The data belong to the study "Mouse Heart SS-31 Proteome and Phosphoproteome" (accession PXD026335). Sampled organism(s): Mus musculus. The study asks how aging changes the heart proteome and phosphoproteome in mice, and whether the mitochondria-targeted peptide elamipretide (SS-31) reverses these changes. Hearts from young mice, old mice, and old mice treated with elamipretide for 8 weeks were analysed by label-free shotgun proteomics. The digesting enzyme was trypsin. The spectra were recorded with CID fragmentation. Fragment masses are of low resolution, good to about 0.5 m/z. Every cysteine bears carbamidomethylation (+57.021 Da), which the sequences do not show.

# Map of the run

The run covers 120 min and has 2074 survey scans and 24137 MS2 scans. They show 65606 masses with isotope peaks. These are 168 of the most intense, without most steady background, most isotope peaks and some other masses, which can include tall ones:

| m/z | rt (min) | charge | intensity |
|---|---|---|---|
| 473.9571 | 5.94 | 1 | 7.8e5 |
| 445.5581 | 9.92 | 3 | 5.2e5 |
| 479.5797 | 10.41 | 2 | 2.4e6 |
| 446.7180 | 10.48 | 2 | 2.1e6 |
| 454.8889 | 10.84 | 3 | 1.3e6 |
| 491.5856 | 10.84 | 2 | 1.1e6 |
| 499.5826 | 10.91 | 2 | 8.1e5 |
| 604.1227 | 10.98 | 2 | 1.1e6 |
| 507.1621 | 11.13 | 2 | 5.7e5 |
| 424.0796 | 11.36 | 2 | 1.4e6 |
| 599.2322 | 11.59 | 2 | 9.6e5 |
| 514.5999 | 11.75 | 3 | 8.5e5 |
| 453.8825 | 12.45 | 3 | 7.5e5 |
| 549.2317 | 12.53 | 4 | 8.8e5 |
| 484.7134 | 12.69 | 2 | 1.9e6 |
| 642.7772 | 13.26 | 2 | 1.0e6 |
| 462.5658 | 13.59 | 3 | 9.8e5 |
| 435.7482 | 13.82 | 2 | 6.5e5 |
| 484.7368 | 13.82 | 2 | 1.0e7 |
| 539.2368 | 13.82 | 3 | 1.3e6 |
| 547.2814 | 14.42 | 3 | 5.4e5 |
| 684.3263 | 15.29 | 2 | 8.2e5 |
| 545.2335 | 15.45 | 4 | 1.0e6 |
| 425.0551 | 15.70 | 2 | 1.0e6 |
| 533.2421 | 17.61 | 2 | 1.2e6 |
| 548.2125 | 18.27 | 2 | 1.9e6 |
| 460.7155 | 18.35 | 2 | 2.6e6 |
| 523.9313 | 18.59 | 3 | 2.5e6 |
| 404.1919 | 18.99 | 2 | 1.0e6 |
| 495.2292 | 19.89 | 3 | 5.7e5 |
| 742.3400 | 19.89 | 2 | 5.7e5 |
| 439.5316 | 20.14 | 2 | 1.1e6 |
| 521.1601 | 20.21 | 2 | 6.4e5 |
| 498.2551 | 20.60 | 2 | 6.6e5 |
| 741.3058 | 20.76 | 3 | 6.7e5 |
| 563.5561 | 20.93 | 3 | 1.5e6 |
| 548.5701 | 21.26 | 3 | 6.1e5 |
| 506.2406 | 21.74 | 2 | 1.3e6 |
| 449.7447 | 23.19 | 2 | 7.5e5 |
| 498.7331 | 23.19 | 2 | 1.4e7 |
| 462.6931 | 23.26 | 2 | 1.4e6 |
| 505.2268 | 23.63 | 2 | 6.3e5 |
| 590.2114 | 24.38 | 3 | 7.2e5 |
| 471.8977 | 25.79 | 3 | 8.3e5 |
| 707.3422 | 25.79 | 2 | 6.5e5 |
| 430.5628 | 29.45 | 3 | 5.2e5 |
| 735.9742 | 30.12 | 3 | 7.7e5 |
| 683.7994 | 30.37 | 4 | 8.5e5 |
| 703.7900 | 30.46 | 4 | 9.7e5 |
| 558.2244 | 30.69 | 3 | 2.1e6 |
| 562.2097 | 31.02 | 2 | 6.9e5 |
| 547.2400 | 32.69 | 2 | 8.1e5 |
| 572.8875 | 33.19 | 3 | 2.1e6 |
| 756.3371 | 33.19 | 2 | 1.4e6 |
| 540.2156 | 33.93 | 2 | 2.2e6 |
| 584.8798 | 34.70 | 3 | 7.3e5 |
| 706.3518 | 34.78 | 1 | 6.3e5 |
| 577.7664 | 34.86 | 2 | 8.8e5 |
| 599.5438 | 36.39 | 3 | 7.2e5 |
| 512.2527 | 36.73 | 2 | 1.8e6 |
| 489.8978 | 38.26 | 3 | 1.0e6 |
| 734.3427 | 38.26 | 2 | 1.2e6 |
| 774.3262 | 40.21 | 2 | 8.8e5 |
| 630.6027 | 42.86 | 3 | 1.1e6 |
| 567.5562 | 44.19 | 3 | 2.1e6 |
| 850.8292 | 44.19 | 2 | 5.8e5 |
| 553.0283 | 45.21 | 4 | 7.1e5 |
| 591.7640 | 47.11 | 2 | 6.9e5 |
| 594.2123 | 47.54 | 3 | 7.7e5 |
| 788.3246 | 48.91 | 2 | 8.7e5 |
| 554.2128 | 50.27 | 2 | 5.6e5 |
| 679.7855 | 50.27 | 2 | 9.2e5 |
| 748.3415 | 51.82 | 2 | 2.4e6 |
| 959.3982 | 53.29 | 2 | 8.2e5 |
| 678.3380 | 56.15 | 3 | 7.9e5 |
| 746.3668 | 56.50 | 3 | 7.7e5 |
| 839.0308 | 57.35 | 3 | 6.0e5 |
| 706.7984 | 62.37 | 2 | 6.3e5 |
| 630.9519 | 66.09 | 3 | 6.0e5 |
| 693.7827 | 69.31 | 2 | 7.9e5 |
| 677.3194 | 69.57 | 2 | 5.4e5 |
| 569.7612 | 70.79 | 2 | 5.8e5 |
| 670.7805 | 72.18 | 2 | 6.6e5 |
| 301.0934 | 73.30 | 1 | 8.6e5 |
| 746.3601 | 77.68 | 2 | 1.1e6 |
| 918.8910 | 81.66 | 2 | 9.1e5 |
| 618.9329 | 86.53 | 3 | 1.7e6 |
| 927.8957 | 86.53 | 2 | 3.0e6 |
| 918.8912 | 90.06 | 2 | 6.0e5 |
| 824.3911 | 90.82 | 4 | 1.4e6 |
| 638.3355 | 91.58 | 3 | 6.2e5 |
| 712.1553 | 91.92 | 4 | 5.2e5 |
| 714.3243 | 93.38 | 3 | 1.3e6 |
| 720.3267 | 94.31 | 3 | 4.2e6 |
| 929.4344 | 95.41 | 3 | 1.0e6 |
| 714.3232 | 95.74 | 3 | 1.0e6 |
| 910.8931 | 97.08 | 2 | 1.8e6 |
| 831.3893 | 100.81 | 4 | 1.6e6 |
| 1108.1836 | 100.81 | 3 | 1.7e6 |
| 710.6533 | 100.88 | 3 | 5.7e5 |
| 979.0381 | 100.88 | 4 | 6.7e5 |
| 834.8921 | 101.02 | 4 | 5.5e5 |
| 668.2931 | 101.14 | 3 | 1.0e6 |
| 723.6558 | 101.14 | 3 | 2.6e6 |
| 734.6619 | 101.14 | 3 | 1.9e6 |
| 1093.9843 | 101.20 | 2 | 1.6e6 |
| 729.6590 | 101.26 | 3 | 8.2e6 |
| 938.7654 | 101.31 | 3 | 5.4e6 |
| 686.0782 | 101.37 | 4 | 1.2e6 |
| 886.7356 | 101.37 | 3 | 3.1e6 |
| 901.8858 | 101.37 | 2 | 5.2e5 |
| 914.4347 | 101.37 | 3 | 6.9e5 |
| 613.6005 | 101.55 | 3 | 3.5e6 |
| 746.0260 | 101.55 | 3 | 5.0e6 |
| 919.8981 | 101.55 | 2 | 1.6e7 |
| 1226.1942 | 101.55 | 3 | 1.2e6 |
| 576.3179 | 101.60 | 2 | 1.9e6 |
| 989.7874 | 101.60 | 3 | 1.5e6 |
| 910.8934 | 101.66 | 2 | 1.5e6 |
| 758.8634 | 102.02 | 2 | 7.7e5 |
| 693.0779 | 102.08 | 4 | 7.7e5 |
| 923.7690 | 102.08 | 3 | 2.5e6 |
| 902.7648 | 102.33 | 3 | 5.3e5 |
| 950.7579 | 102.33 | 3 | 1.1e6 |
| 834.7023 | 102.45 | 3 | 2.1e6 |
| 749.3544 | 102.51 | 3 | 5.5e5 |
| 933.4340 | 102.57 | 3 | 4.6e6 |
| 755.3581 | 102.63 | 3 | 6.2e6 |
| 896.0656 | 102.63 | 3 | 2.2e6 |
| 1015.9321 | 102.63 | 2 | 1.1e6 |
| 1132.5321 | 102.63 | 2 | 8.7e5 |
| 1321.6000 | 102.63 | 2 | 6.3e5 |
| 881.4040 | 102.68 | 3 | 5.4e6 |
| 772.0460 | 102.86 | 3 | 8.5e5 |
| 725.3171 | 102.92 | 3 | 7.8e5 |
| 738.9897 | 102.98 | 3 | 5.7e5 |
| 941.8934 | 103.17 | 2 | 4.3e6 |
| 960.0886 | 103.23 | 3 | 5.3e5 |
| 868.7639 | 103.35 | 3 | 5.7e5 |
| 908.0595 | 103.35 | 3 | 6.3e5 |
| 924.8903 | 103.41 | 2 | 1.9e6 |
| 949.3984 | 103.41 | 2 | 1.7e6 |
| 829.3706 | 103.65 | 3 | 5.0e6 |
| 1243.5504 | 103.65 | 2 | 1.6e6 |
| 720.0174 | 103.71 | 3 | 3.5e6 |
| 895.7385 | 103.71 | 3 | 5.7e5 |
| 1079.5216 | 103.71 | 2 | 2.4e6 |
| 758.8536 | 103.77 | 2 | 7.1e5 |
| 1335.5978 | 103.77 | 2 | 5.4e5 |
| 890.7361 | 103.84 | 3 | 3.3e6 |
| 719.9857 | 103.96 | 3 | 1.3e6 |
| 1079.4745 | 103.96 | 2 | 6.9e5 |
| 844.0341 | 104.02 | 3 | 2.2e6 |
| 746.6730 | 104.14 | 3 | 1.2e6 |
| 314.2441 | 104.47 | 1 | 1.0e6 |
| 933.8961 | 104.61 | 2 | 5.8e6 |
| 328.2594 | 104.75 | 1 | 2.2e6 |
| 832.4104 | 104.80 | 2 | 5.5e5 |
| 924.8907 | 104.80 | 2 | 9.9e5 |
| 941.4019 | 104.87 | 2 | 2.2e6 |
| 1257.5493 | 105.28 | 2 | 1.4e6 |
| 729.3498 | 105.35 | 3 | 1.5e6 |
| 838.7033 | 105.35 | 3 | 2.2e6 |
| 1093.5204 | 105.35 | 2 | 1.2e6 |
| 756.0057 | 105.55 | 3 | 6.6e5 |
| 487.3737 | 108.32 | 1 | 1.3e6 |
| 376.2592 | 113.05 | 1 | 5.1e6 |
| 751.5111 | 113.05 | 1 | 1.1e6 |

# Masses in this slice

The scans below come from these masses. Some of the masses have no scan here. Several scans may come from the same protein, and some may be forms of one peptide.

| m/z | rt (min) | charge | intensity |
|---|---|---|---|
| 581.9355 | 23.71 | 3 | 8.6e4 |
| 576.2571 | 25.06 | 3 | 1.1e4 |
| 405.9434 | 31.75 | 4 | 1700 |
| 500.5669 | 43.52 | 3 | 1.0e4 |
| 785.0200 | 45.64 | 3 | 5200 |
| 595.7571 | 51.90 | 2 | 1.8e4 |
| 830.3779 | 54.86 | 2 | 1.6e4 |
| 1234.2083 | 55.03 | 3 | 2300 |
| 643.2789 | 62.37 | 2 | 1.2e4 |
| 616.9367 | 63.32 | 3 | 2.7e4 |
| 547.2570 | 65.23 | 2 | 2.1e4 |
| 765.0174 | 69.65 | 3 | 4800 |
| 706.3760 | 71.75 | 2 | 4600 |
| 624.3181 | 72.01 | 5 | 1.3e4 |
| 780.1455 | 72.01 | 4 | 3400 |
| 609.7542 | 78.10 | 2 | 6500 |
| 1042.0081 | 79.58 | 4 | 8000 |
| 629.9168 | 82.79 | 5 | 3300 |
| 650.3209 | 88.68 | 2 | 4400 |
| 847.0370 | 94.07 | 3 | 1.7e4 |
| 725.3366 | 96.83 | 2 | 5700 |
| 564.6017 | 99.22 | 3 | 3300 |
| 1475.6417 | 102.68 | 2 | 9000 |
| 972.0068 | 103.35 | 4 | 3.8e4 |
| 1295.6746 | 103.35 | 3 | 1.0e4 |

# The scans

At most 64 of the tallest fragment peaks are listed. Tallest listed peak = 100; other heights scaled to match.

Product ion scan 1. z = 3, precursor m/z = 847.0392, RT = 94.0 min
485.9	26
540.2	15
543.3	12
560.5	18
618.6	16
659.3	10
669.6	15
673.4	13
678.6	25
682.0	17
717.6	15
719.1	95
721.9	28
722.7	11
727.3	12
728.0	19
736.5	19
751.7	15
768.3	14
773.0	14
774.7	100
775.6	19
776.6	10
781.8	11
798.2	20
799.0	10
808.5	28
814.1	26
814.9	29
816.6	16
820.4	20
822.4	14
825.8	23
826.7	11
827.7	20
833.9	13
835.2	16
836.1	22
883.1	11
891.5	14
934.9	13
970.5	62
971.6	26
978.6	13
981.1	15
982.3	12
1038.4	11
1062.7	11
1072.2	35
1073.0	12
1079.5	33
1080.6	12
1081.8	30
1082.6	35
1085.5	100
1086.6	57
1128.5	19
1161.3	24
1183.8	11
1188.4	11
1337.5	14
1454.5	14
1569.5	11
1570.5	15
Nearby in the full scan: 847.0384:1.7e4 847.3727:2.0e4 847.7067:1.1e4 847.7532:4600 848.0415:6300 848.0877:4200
Proposed sequence: SLPEES[Phospho]GEETDTVDPVTLYSYK
ID confidence: 55%
Other candidates: S[Phospho]LPEESGEETDTVDPVTLYSYK, probability 30%
The site of the modification is ambiguous.
Protein: Inter-alpha-trypsin inhibitor heavy chain H2 (Itih2, Q61703)
Identified fragments under the best match: 485.9: y8^2 | 543.3: y9^2 or y4-NH3 | 673.4: y5 | 678.6: b12^2 or b13-H3PO4^2 | 719.1: b13-H2O^2 | 728.0: b13^2 | 736.5: b14-H3PO4^2 | 751.7: y13^2 | 774.7: y6 | 775.6: y6 iso1 | 833.9: b15^2 | 970.5: y8 | 971.6: y8 iso1 | 1038.4: b9 | 1072.2: b19^2 | 1085.5: y9 | 1086.6: y9 iso1 | 1337.5: b12-H2O | 1454.5: b13 | 1569.5: b14

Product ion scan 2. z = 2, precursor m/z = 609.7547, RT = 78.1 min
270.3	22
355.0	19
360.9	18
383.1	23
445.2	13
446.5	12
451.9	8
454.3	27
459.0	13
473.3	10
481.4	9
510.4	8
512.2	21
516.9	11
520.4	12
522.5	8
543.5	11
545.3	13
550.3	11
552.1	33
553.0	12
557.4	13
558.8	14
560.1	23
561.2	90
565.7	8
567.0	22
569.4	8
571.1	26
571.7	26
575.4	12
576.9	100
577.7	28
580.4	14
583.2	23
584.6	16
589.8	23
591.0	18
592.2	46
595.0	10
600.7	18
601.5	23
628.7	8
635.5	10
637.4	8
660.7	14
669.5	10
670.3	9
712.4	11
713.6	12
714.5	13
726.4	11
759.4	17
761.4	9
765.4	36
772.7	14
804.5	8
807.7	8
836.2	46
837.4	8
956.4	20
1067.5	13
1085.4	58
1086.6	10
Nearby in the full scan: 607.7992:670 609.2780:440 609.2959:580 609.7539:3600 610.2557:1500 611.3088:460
Proposed sequence: [Formyl]-ALGLAEEDEED
ID confidence: 85%
Protein: Metaxin-1 (Mtx1, P47802)
Identified fragments: 383.1: b4 | 454.3: b5 | 583.2: b6 | 600.7: parent-H2O^2 | 712.4: b7 | 765.4: y6 | 836.2: y7 | 837.4: y7 iso1 | 956.4: b9 | 1067.5: b10-H2O | 1085.4: b10

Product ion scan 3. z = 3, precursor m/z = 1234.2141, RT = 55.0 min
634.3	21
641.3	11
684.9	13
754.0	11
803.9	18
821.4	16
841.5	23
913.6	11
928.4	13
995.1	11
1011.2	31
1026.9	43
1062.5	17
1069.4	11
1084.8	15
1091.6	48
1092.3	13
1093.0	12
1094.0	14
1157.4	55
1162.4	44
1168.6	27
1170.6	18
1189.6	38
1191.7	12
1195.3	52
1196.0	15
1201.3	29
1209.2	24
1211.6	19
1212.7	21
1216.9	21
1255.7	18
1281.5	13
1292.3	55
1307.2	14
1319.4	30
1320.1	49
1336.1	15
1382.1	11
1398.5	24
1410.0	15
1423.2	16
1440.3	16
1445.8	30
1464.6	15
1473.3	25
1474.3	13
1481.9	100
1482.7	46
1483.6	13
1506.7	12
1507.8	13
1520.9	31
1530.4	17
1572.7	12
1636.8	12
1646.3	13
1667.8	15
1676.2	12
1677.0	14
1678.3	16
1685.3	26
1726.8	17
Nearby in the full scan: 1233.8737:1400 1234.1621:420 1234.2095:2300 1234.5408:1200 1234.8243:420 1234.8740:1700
Proposed sequence: ELELQCLDGDDAKVTFDEENGLDEYDEVPM[Oxidation]PV
ID confidence: 15%
Other candidates: GGKMVGSPDTVGM[Oxidation]SYGSYMEEKHVPPPN[Deamidated]MTTNER, probability 15%; GGKMVGSPDTVGM[Oxidation]SYGSYMEEKHVPPPNMTTN[Deamidated]ER, probability 15%; GGKMVGSPDTVGM[Oxidation]SYGSYMEEKHVPPPNMTTNER picked at isotope +1, probability 10%
Identified fragments under the best match: 1464.6: y26^2 | 1507.8: b26^2 | 1572.7: b27^2

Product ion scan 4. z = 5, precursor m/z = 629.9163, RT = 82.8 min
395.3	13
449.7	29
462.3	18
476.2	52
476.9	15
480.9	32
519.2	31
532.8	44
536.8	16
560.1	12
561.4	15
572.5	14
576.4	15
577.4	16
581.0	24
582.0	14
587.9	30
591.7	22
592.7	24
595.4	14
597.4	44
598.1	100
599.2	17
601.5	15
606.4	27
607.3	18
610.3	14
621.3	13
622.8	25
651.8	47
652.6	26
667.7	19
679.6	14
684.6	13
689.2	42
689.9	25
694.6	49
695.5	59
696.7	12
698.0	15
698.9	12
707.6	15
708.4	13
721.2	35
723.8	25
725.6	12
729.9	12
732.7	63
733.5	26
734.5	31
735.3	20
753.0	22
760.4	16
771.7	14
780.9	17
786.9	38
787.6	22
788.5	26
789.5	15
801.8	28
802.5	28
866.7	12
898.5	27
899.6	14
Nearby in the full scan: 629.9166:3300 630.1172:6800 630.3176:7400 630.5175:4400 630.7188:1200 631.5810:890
Proposed sequence: [Formyl]-ALSDHHVYLEGTLLKPNMVTPGHACTQK
ID confidence: 25%
Protein: Fructose-bisphosphate aldolase A (Aldoa, P05064), if the peptide is right
Identified fragments: 532.8: b9^2 | 597.4: b10^2 | 651.8: y18^3 | 786.9: y21^3 | 788.5: b7 | 898.5: y8 | 899.6: y8 iso1

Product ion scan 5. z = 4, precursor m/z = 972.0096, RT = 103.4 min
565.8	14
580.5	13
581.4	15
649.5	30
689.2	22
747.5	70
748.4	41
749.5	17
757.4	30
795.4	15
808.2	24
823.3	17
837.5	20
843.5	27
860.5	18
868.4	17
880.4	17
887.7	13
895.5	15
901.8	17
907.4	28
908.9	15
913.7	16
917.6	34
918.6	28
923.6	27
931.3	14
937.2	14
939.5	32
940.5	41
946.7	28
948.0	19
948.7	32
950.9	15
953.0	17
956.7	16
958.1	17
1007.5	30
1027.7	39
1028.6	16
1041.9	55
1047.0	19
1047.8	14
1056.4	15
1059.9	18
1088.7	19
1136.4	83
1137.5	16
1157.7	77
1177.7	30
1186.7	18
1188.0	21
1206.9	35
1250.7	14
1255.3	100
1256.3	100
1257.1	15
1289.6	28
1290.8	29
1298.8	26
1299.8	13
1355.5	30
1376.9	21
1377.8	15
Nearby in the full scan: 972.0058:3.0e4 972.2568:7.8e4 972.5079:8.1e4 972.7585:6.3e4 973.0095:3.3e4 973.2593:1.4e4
Proposed sequence: LPPGVDPAAVTSALSPEGVLSIQATPASAQAQLPS[Phospho]PPAAK
ID confidence: 90%
Protein: Heat shock protein beta-6 (Hspb6, Q5EBG6)
Identified fragments: 649.5: y7-H3PO4 | 747.5: y7 or b8 | 808.2: y16^2 | 843.5: y8-NH3 or y17^2 | 860.5: y8 | 917.6: b10 | 1007.5: y20^2 | 1027.7: b22-H2O^2 | 1136.4: b24^2 | 1157.7: y24-H3PO4^2 | 1186.7: b25^2 | 1206.9: y24^2 | 1255.3: y25^2 | 1298.8: y26^2 | 1355.5: y27^2 | 1376.9: b15 | 1377.8: b15 iso1

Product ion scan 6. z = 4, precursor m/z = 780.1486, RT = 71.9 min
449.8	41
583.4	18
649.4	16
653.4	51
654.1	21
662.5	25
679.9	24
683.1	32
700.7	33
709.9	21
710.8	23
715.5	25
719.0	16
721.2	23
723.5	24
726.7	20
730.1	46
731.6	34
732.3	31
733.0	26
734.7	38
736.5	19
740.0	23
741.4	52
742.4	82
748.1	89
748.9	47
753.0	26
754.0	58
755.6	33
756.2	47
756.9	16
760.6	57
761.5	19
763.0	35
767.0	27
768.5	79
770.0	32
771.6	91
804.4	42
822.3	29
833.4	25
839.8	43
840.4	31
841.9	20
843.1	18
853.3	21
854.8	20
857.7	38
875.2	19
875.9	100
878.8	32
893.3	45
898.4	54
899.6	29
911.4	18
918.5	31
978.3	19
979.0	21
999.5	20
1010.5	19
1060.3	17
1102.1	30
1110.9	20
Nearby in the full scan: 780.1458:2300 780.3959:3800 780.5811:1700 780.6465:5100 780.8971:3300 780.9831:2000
Proposed sequence: ALSDHHVYLEGTLLKPNMVTPGHACTQK
ID confidence: 90%
Protein: Fructose-bisphosphate aldolase A (Aldoa, P05064)
Identified fragments: 583.4: b10^2 | 662.5: b12^2 | 719.0: b13^2 | 839.8: b15^2 | 841.9: y15^2 | 898.4: y8 | 899.6: y8 iso1 | 911.4: y24^3 | 999.5: y9 | 1010.5: b18^2 | 1060.3: b19^2 | 1110.9: b20^2

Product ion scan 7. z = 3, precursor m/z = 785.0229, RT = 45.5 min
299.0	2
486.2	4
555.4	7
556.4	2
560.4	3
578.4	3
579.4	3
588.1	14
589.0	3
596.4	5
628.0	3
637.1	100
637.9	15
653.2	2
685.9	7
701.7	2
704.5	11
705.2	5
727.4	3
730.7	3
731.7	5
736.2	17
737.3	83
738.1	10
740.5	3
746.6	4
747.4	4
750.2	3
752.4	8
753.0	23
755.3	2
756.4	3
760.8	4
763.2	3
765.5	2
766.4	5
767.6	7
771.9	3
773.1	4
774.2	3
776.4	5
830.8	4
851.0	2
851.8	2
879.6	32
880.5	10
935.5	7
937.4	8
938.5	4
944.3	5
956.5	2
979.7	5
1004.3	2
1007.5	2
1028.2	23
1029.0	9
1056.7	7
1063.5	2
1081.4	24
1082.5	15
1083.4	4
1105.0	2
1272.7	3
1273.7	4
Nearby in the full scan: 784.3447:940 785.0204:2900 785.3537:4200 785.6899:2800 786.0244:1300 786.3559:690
Proposed sequence: SGPGPAEPGSEDPPLSRS[Phospho]PGPER
ID confidence: 90%
Other candidates: SGPGPAEPGSEDPPLS[Phospho]RSPGPER, probability 5%
The site of the modification is ambiguous.
Protein: Egl nine homolog 1 (Egln1, Q91YE3)
Identified fragments under the best match: 555.4: y5 | 556.4: y5 iso1 | 578.4: b7-H2O | 588.1: y11-H3PO4^2 | 596.4: b7 | 637.1: y11^2 | 704.5: y6-H2O or y21-H3PO4^3 | 737.3: y21^3 | 851.0: b18-H3PO4^2 | 879.6: y16^2 | 1007.5: y20-H3PO4^2 | 1028.2: y19^2 | 1063.5: b12-H2O | 1081.4: b12 | 1082.5: b12 iso1 | 1105.0: y21^2 | 1272.7: y11

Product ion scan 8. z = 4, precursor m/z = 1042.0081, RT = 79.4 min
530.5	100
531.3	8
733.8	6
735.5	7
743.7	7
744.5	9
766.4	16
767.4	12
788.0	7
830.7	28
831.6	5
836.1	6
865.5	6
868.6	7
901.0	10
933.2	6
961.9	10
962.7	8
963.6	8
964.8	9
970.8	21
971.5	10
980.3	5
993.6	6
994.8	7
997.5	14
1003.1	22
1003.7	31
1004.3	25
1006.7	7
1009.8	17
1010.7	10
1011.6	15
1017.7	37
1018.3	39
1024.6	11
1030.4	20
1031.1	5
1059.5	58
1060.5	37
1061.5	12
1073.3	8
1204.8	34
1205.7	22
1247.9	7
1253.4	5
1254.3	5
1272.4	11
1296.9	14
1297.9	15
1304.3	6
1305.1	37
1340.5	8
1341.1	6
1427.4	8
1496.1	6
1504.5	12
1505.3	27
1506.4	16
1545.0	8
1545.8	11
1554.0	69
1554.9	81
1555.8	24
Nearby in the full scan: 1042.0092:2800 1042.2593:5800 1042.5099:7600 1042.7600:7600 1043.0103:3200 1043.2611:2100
Proposed sequence: RPHHSQPASACGSLSPASQTS[Phospho]PPSPPPPLVPPVPEDLHR
ID confidence: 40%
Other candidates: RPHHSQPASACGSLSPASQTSPPS[Phospho]PPPPLVPPVPEDLHR, probability 25%; RPHHSQPASACGSLS[Phospho]PASQTSPPSPPPPLVPPVPEDLHR, probability 10%; RPHHSQPASACGSLSPAS[Phospho]QTSPPSPPPPLVPPVPEDLHR, probability 10%
The site of the modification is ambiguous.
Protein: Sorbin and SH3 domain containing 1 (Sorbs1, A0A5F8MPJ2), if the peptide is right
Identified fragments under the best match: 530.5: y9^2 | 766.4: y6 | 865.5: y7 | 901.0: b26^3 | 1017.7: parent-H3PO4^4 | 1059.5: y9 | 1060.5: y9 iso1 | 1204.8: b24-H3PO4^2 | 1296.9: y24^2 | 1340.5: y25^2 | 1504.5: b29^2 or b30-H3PO4^2 | 1545.8: y14-NH3 or a15 | 1554.0: b30^2

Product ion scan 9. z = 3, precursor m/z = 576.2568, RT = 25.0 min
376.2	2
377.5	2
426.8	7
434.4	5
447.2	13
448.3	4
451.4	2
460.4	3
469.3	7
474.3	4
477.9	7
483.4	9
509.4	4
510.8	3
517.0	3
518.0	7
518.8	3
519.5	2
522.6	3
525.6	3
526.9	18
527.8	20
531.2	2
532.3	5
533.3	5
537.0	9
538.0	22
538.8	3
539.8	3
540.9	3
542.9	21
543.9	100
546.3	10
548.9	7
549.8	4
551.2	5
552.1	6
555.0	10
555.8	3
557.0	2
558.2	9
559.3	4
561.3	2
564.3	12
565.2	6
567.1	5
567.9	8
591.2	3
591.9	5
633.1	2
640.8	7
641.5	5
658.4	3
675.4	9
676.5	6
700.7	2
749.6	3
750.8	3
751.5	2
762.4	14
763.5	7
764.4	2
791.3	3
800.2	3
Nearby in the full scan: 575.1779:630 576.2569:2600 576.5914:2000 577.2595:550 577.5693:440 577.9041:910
Proposed sequence: KTGS[Phospho]HNM[Oxidation]LSEVANSR
ID confidence: 75%
Other candidates: KT[Phospho]GSHNM[Oxidation]LSEVANSR, probability 20%
The site of the modification is ambiguous.
Protein: Protein phosphatase 1 regulatory subunit 12B (Ppp1r12b, Q8BG95)
Identified fragments under the best match: 376.2: y3 | 447.2: y4 | 448.3: y4 iso1 | 483.4: b8^2 | 526.9: b9^2 | 543.9: parent-H3PO4^3 | 546.3: y5 | 675.4: y6 | 762.4: y7 | 763.5: y7 iso1

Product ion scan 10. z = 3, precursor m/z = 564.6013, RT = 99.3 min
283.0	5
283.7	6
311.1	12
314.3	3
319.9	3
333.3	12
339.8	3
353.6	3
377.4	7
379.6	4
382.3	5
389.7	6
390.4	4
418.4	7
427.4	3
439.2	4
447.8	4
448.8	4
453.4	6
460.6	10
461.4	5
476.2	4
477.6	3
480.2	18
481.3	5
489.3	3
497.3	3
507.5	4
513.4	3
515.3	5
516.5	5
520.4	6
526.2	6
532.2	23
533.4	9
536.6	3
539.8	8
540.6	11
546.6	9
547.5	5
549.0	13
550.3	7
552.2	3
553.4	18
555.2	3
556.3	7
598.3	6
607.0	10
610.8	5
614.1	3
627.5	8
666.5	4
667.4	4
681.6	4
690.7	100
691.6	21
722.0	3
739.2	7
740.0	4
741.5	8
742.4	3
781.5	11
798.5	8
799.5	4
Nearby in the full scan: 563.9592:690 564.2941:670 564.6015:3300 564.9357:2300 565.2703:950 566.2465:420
Proposed sequence: GKGSS[Phospho]GLNLGNFFASR
ID confidence: 50%
Other candidates: GKGS[Phospho]SGLNLGNFFASR, probability 50%
The site of the modification is ambiguous.
Protein: Peptidyl-glycine alpha-amidating monooxygenase (Pam, P97467)
Identified fragments under the best match: 333.3: y3 | 427.4: b10-H3PO4^2 | 480.2: y4 or b5-NH3 | 497.3: b5 | 532.2: parent-H3PO4^3 | 607.0: b12^2 | 627.5: y5 | 741.5: y6 | 742.4: y6 iso1 | 781.5: b8 or y7-NH3 | 798.5: y7 | 799.5: y7 iso1

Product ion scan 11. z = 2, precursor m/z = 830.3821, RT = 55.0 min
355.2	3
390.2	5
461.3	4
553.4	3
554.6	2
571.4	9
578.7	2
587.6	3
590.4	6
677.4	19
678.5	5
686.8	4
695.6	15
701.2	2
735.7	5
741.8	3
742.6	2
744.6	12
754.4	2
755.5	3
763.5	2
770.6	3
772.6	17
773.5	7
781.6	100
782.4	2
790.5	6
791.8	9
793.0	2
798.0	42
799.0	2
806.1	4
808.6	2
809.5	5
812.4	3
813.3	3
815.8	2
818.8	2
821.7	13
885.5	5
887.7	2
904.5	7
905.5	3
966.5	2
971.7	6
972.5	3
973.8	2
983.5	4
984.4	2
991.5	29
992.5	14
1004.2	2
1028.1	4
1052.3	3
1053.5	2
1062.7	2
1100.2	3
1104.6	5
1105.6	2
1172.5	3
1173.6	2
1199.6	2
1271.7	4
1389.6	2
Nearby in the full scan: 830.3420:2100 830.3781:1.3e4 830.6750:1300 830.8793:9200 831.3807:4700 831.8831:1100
Proposed sequence: TASES[Phospho]ISNLSEAGSVK
ID confidence: 85%
Other candidates: TAS[Phospho]ESISNLSEAGSVK, probability 10%
The site of the modification is ambiguous.
Protein: CAP-Gly domain-containing linker protein 1 (Clip1, Q922J3)
Identified fragments under the best match: 390.2: y4 | 461.3: y5 | 571.4: b6-H3PO4 | 590.4: y6 | 677.4: y7 | 678.5: y7 iso1 | 695.6: y14-H3PO4^2 | 744.6: y14^2 | 772.6: y8-H2O or b8-H3PO4 | 781.6: parent-H3PO4^2 | 790.5: y8 | 821.7: parent-H2O^2 | 885.5: b9-H3PO4 | 904.5: y9 | 905.5: y9 iso1 | 966.5: b9-NH3 | 972.5: b10-H3PO4 | 983.5: b9 | 984.4: b9 iso1 | 991.5: y10 | 992.5: y10 iso1 | 1053.5: b10-NH3 | 1104.6: y11 | 1105.6: y11 iso1 | 1172.5: b12-H3PO4 | 1199.6: b11 | 1271.7: y12

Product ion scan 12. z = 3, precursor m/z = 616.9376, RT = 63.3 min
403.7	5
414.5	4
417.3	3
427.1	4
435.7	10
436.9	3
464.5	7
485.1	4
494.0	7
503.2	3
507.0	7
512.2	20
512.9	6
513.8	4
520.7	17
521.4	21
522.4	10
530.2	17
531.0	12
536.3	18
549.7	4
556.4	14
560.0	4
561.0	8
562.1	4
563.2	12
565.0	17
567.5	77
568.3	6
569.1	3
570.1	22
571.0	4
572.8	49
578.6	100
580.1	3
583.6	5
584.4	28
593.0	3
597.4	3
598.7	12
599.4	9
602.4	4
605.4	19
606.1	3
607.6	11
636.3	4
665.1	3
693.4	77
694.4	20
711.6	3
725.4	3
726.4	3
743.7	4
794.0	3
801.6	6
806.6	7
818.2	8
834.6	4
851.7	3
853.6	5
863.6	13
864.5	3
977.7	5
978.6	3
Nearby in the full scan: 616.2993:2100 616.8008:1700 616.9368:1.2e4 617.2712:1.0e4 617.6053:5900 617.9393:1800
Proposed sequence: GS[Phospho]SQREFNGLGDCLTK
ID confidence: 55%
Other candidates: GSS[Phospho]QREFNGLGDCLTK, probability 45%
The site of the modification is ambiguous.
Protein: ADP/ATP translocase 1 (Slc25a4, P48962)
Identified fragments under the best match: 521.4: y4 | 530.2: b10-H3PO4^2 | 563.2: y10^2 | 570.1: b10-H2O^2 | 578.6: b10^2 | 584.4: parent-H3PO4^3 | 607.6: b11^2 | 636.3: y5 | 693.4: y6 | 694.4: y6 iso1 | 725.4: b6 | 806.6: y7 | 863.6: y8 | 864.5: y8 iso1 | 977.7: y9 | 978.6: y9 iso1

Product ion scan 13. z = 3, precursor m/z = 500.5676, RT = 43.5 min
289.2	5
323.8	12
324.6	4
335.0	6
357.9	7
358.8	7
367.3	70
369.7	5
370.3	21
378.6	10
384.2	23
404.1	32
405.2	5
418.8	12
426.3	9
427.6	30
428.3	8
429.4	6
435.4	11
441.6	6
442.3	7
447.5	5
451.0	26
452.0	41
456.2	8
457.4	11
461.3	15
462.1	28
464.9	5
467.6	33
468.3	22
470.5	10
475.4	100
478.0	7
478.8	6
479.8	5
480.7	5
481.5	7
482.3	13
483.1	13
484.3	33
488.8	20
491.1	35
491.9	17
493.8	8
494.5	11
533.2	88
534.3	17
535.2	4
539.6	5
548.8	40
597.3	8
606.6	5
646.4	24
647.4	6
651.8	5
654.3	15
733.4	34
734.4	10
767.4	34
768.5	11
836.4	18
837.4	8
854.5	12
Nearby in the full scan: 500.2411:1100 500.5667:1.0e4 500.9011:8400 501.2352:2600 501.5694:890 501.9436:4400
Proposed sequence: RSS[Phospho]VSGISLEDNR
ID confidence: 55%
Other candidates: RSSVS[Phospho]GISLEDNR, probability 30%; RS[Phospho]SVSGISLEDNR, probability 10%
The site of the modification is ambiguous.
Protein: PDZ and LIM domain protein 4 (Pdlim4, P70271)
Identified fragments under the best match: 289.2: y2 | 323.8: y5^2 | 367.3: y6^2 | 384.2: b7^2 | 404.1: y3 | 405.2: y3 iso1 | 418.8: b8-H2O^2 | 427.6: b8^2 | 435.4: b9-H3PO4^2 | 467.6: parent-H3PO4^3 | 475.4: b9-H2O^2 | 484.3: b9^2 | 533.2: y4 | 534.3: y4 iso1 | 548.8: b10^2 | 646.4: y5 | 647.4: y5 iso1 | 654.3: b6 | 733.4: y6 | 734.4: y6 iso1 | 767.4: b7 | 768.5: b7 iso1 | 836.4: b8-H2O | 837.4: b8-H2O iso1 | 854.5: b8

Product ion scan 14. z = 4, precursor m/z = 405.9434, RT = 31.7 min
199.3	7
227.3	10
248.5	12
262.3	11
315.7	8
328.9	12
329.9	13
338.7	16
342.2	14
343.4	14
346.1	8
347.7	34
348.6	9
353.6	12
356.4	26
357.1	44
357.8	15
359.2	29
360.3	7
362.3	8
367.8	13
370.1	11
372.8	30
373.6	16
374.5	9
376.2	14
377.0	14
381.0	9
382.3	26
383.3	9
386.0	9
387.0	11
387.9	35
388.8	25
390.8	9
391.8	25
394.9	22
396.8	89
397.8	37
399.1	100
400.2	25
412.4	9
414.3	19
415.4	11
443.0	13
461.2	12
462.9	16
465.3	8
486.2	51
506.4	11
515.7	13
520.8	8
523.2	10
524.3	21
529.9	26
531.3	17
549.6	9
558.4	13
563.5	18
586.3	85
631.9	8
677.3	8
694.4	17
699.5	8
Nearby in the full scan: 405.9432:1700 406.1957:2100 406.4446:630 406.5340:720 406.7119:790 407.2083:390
Proposed sequence: [Formyl]-HEERPDEHGFIAR
ID confidence: 80%
Protein: Heat shock protein beta-6 (Hspb6, Q5EBG6), if the peptide is right
Identified fragments: 359.2: y3 | 360.3: y3 iso1 | 372.8: b9^3 | 396.8: b6^2 | 461.2: b7^2 | 486.2: y12^3 | 506.4: y4 | 529.9: b8^2 | 558.4: b9^2 | 563.5: y5 | 631.9: b10^2 | 677.3: b5

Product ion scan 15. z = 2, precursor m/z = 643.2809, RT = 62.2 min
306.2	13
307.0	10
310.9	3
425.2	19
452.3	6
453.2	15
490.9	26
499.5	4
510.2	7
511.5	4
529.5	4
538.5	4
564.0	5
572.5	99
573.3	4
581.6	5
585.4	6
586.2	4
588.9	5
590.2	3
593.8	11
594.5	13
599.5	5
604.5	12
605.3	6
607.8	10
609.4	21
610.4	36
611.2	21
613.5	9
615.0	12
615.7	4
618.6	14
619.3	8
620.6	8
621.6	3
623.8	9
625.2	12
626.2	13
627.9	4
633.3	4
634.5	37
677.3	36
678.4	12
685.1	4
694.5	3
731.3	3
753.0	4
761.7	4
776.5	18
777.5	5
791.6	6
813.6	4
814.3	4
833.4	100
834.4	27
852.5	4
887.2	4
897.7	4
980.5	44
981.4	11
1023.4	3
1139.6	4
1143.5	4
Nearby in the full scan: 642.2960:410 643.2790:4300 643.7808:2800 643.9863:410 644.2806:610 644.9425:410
Proposed sequence: AAYFGVY[Phospho]DTAK
ID confidence: 95%
Protein: ADP/ATP translocase 1 (Slc25a4, P48962)
Identified fragments: 306.2: b3 | 425.2: a4 | 453.2: b4 | 490.9: y8^2 | 510.2: b5 | 572.5: y9^2 | 607.8: y10^2 | 609.4: b6 | 634.5: parent-H2O^2 | 677.3: y5 | 678.4: y5 iso1 | 776.5: y6 | 777.5: y6 iso1 | 833.4: y7 | 852.5: b7 | 980.5: y8 | 981.4: y8 iso1 | 1139.6: b10 | 1143.5: y9

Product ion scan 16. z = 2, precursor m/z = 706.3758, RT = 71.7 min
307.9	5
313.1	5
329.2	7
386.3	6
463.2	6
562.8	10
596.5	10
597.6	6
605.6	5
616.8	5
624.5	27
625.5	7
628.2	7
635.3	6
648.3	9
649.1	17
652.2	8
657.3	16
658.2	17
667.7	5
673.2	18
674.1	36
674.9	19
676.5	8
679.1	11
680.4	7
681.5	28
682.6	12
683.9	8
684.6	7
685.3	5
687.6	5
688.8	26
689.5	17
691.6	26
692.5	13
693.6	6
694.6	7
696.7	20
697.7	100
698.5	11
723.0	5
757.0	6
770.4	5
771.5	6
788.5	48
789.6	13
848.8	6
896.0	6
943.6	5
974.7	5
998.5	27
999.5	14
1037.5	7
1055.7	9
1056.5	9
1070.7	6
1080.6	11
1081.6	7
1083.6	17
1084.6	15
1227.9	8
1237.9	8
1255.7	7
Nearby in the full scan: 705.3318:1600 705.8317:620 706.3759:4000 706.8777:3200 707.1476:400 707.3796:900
Proposed sequence: [Formyl]-RASAPLPGFSAPGR
ID confidence: 50%
Other candidates: RAS[Formyl]APLPGFSAPGR, probability 5%
The site of the modification is ambiguous.
Protein: Heat shock protein beta-6 (Hspb6, Q5EBG6), if the peptide is right
Identified fragments under the best match: 329.2: y3 | 386.3: a4 | 596.5: a6 | 624.5: b6 | 625.5: b6 iso1 | 691.6: y7 | 692.5: y7 iso1 | 697.7: parent-H2O^2 | 770.4: y8-H2O | 771.5: y8-NH3 | 788.5: y8 | 789.6: y8 iso1 | 998.5: y10 | 999.5: y10 iso1 | 1055.7: a11 | 1083.6: b11 | 1227.9: y13 | 1237.9: b13

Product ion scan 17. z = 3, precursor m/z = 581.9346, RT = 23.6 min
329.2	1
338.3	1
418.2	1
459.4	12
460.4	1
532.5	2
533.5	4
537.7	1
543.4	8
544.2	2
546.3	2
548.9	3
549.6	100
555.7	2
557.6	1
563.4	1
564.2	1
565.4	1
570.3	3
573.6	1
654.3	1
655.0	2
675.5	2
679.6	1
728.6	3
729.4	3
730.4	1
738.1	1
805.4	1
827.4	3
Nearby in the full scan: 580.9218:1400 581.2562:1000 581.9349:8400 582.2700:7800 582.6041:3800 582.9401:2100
Proposed sequence: RLS[Phospho]STSDIEEKENR
ID confidence: 65%
Other candidates: RLSS[Phospho]TSDIEEKENR, probability 15%; RLSSTS[Phospho]DIEEKENR, probability 10%; RLSST[Phospho]SDIEEKENR, probability 5%
The site of the modification is ambiguous.
Protein: Protein phosphatase 1 regulatory subunit 12B (Ppp1r12b, Q8BG95)
Identified fragments under the best match: 459.4: y7^2 | 549.6: parent-H3PO4^3 | 728.6: b12^2 | 827.4: b7

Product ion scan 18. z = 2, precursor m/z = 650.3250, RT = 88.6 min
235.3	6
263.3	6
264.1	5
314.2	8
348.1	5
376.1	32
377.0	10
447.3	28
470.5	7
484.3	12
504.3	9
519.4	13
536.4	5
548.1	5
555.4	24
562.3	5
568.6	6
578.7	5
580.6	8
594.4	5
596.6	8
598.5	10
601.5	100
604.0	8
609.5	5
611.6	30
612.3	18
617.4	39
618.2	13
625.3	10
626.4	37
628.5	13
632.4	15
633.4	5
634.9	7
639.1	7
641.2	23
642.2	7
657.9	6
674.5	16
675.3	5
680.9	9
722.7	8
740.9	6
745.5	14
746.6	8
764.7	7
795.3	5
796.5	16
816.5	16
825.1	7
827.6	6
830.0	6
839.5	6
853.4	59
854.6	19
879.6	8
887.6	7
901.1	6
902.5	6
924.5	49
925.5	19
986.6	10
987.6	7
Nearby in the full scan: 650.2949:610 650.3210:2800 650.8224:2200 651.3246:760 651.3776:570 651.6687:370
Proposed sequence: DFLAGGIAAAVS[Phospho]K
ID confidence: 90%
Protein: ADP/ATP translocase 1 (Slc25a4, P48962)
Identified fragments: 263.3: b2 | 314.2: y2 | 376.1: b3 | 377.0: b3 iso1 | 447.3: b4 | 484.3: y4 | 504.3: b5 | 519.4: y11^2 | 555.4: y5 | 601.5: parent-H3PO4^2 | 626.4: y6 | 674.5: b7 | 675.3: b7 iso1 | 745.5: b8 | 746.6: b8 iso1 | 796.5: y8 | 816.5: b9 | 853.4: y9 | 887.6: b10 | 924.5: y10 | 925.5: y10 iso1 | 986.6: b11 | 987.6: b11 iso1

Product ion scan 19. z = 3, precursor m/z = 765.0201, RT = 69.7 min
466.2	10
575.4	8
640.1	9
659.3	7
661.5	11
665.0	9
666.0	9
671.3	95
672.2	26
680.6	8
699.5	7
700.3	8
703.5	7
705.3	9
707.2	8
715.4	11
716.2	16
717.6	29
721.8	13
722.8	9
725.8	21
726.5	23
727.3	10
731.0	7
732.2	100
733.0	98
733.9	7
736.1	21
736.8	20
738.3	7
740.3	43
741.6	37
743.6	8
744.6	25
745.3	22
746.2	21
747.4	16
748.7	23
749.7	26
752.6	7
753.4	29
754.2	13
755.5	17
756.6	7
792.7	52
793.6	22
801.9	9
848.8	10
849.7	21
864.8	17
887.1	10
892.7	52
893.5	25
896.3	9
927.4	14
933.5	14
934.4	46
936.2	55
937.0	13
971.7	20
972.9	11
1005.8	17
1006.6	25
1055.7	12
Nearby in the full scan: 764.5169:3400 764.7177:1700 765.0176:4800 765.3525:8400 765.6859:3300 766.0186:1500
Proposed sequence: S[Phospho]PSASSLSSMSSVASSVSSKPSR
ID confidence: 90%
Other candidates: SPS[Phospho]ASSLSSMSSVASSVSSKPSR, probability 10%
The site of the modification is ambiguous.
Protein: CAP-Gly domain-containing linker protein 1 (Clip1, Q922J3)
Identified fragments under the best match: 640.1: y13^2 | 661.5: y6 | 671.3: b14-H2O^2 or y21-H2O^3 | 680.6: b14^2 | 699.5: b8-H3PO4 | 705.3: y14^2 | 732.2: parent-H3PO4^3 | 792.7: y16^2 | 848.8: y17^2 | 892.7: y18^2 | 934.4: y9 | 936.2: y19^2 | 971.7: y20^2

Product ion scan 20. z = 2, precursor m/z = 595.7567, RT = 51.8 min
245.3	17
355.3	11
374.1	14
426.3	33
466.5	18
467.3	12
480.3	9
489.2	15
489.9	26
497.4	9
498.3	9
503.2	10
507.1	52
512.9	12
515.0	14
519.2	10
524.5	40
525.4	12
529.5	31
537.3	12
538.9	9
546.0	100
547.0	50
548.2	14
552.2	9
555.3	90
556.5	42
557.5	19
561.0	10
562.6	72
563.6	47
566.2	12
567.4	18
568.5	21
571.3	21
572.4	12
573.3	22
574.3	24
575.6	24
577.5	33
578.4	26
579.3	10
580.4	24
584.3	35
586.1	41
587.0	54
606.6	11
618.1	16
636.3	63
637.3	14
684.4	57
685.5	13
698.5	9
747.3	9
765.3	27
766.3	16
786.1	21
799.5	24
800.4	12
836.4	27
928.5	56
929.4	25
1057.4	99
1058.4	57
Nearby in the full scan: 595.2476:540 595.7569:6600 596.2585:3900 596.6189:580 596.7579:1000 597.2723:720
Relative to scan 2, the neutral mass is about 28.00 Da lighter. The peaks in common include scan 2's y6. Shifted by that mass: scan 2's b4 to 355.3, b5 to 426.3, b6 to 555.3, b7 to 684.4, b9 to 928.5.
Proposed sequence: ALGLAEEDEED
ID confidence: 99%
Protein: Metaxin-1 (Mtx1, P47802)
Identified fragments: 355.3: b4 | 374.1: y3-H2O | 426.3: b5 | 489.2: y4-H2O | 507.1: y4 | 537.3: b6-H2O | 555.3: b6 | 556.5: b6 iso1 | 587.0: parent-H2O^2 | 636.3: y5 | 637.3: y5 iso1 | 684.4: b7 | 685.5: b7 iso1 | 747.3: y6-H2O | 765.3: y6 | 766.3: y6 iso1 | 799.5: b8 | 800.4: b8 iso1 | 928.5: b9 | 929.4: b9 iso1 | 1057.4: b10 | 1058.4: b10 iso1

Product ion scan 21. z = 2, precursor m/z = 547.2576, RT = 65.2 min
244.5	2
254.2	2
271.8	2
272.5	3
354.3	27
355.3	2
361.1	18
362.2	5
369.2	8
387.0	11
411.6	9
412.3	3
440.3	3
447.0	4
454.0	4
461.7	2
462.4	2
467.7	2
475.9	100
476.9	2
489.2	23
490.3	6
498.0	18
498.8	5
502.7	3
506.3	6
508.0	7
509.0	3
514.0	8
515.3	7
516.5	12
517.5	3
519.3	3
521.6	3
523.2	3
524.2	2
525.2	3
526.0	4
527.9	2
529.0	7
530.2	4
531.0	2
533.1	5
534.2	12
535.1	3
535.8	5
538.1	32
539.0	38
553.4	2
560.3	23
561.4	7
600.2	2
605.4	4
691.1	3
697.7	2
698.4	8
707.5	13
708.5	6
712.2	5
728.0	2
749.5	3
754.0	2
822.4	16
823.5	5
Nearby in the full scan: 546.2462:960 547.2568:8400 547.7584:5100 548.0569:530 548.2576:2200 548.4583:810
Proposed sequence: [Formyl]-DGADFAKWR
ID confidence: 85%
Protein: Fructose-bisphosphate aldolase A (Aldoa, P05064) (or a close relative)
Identified fragments: 354.3: y5^2 | 361.1: y2 | 362.2: y2 iso1 | 369.2: b4-H2O | 387.0: b4 | 411.6: y6^2 | 475.9: y8^2 | 489.2: y3 | 490.3: y3 iso1 | 534.2: b5 | 535.1: b5 iso1 | 538.1: parent-H2O^2 | 560.3: y4 | 561.4: y4 iso1 | 707.5: y5 | 708.5: y5 iso1 | 822.4: y6 | 823.5: y6 iso1

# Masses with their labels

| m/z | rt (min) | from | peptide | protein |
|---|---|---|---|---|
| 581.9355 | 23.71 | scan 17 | RLS[Phospho]STSDIEEKENR (site uncertain) | Ppp1r12b |
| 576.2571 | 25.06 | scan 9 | KTGS[Phospho]HNM[Oxidation]LSEVANSR (site uncertain) | Ppp1r12b |
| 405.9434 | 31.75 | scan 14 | [Formyl]-HEERPDEHGFIAR (uncertain) | Hspb6, if the peptide is right |
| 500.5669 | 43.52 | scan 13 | RSS[Phospho]VSGISLEDNR (site uncertain) | Pdlim4 |
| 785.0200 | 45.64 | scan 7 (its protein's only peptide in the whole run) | SGPGPAEPGSEDPPLSRS[Phospho]PGPER (site uncertain) | Egln1 (rests on one peptide) |
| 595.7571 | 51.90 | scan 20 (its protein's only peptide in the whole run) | ALGLAEEDEED | Mtx1 (rests on one peptide) |
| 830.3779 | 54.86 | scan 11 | TASES[Phospho]ISNLSEAGSVK (site uncertain) | Clip1 |
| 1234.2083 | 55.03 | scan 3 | ELELQCLDGDDAKVTFDEENGLDEYDEVPM[Oxidation]PV (only a guess) | - |
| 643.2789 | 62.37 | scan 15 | AAYFGVY[Phospho]DTAK | Slc25a4 |
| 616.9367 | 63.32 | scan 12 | GS[Phospho]SQREFNGLGDCLTK (site uncertain) | Slc25a4 |
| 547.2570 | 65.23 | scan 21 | [Formyl]-DGADFAKWR | Aldoa (or a close relative) |
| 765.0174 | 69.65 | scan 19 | S[Phospho]PSASSLSSMSSVASSVSSKPSR (site uncertain) | Clip1 |
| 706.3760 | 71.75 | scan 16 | [Formyl]-RASAPLPGFSAPGR (uncertain) | Hspb6, if the peptide is right |
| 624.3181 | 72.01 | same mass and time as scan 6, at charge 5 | ALSDHHVYLEGTLLKPNMVTPGHACTQK | Aldoa |
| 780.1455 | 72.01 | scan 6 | ALSDHHVYLEGTLLKPNMVTPGHACTQK | Aldoa |
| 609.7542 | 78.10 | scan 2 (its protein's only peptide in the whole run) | [Formyl]-ALGLAEEDEED | Mtx1 (rests on one peptide) |
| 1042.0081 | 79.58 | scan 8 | RPHHSQPASACGSLSPASQTS[Phospho]PPSPPPPLVPPVPEDLHR (only a guess) | Sorbs1, if the peptide is right |
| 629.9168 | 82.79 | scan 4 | [Formyl]-ALSDHHVYLEGTLLKPNMVTPGHACTQK (only a guess) | Aldoa, if the peptide is right |
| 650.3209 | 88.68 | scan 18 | DFLAGGIAAAVS[Phospho]K | Slc25a4 |
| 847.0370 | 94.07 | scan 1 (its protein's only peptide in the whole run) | SLPEES[Phospho]GEETDTVDPVTLYSYK (site uncertain) | Itih2 (rests on one peptide) |
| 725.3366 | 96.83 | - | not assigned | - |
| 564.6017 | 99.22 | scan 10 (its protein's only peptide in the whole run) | GKGSS[Phospho]GLNLGNFFASR (site uncertain) | Pam (rests on one peptide) |
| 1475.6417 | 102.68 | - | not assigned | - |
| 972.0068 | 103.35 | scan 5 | LPPGVDPAAVTSALSPEGVLSIQATPASAQAQLPS[Phospho]PPAAK | Hspb6 |
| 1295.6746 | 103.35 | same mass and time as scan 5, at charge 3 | LPPGVDPAAVTSALSPEGVLSIQATPASAQAQLPS[Phospho]PPAAK | Hspb6 |

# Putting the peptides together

- Scans 6 and 21: 2 peptides of Fructose-bisphosphate aldolase A (Aldoa, P05064). These scans cover residues 141-149 and 216-243 of its 364 residues. 1 of the peptides could also come from a close relative. Scan 4 may belong here too.
- Scans 9 and 17: 2 peptides of Protein phosphatase 1 regulatory subunit 12B (Ppp1r12b, Q8BG95). These scans cover residues 443-457 and 500-513 of its 976 residues.
- Scans 11 and 19: 2 peptides of CAP-Gly domain-containing linker protein 1 (Clip1, Q922J3). These scans cover residues 190-205 and 309-331 of its 1391 residues.
- Scans 12, 15 and 18: 3 peptides of ADP/ATP translocase 1 (Slc25a4, P48962). These scans cover residues 11-23, 148-163 and 189-199 of its 298 residues.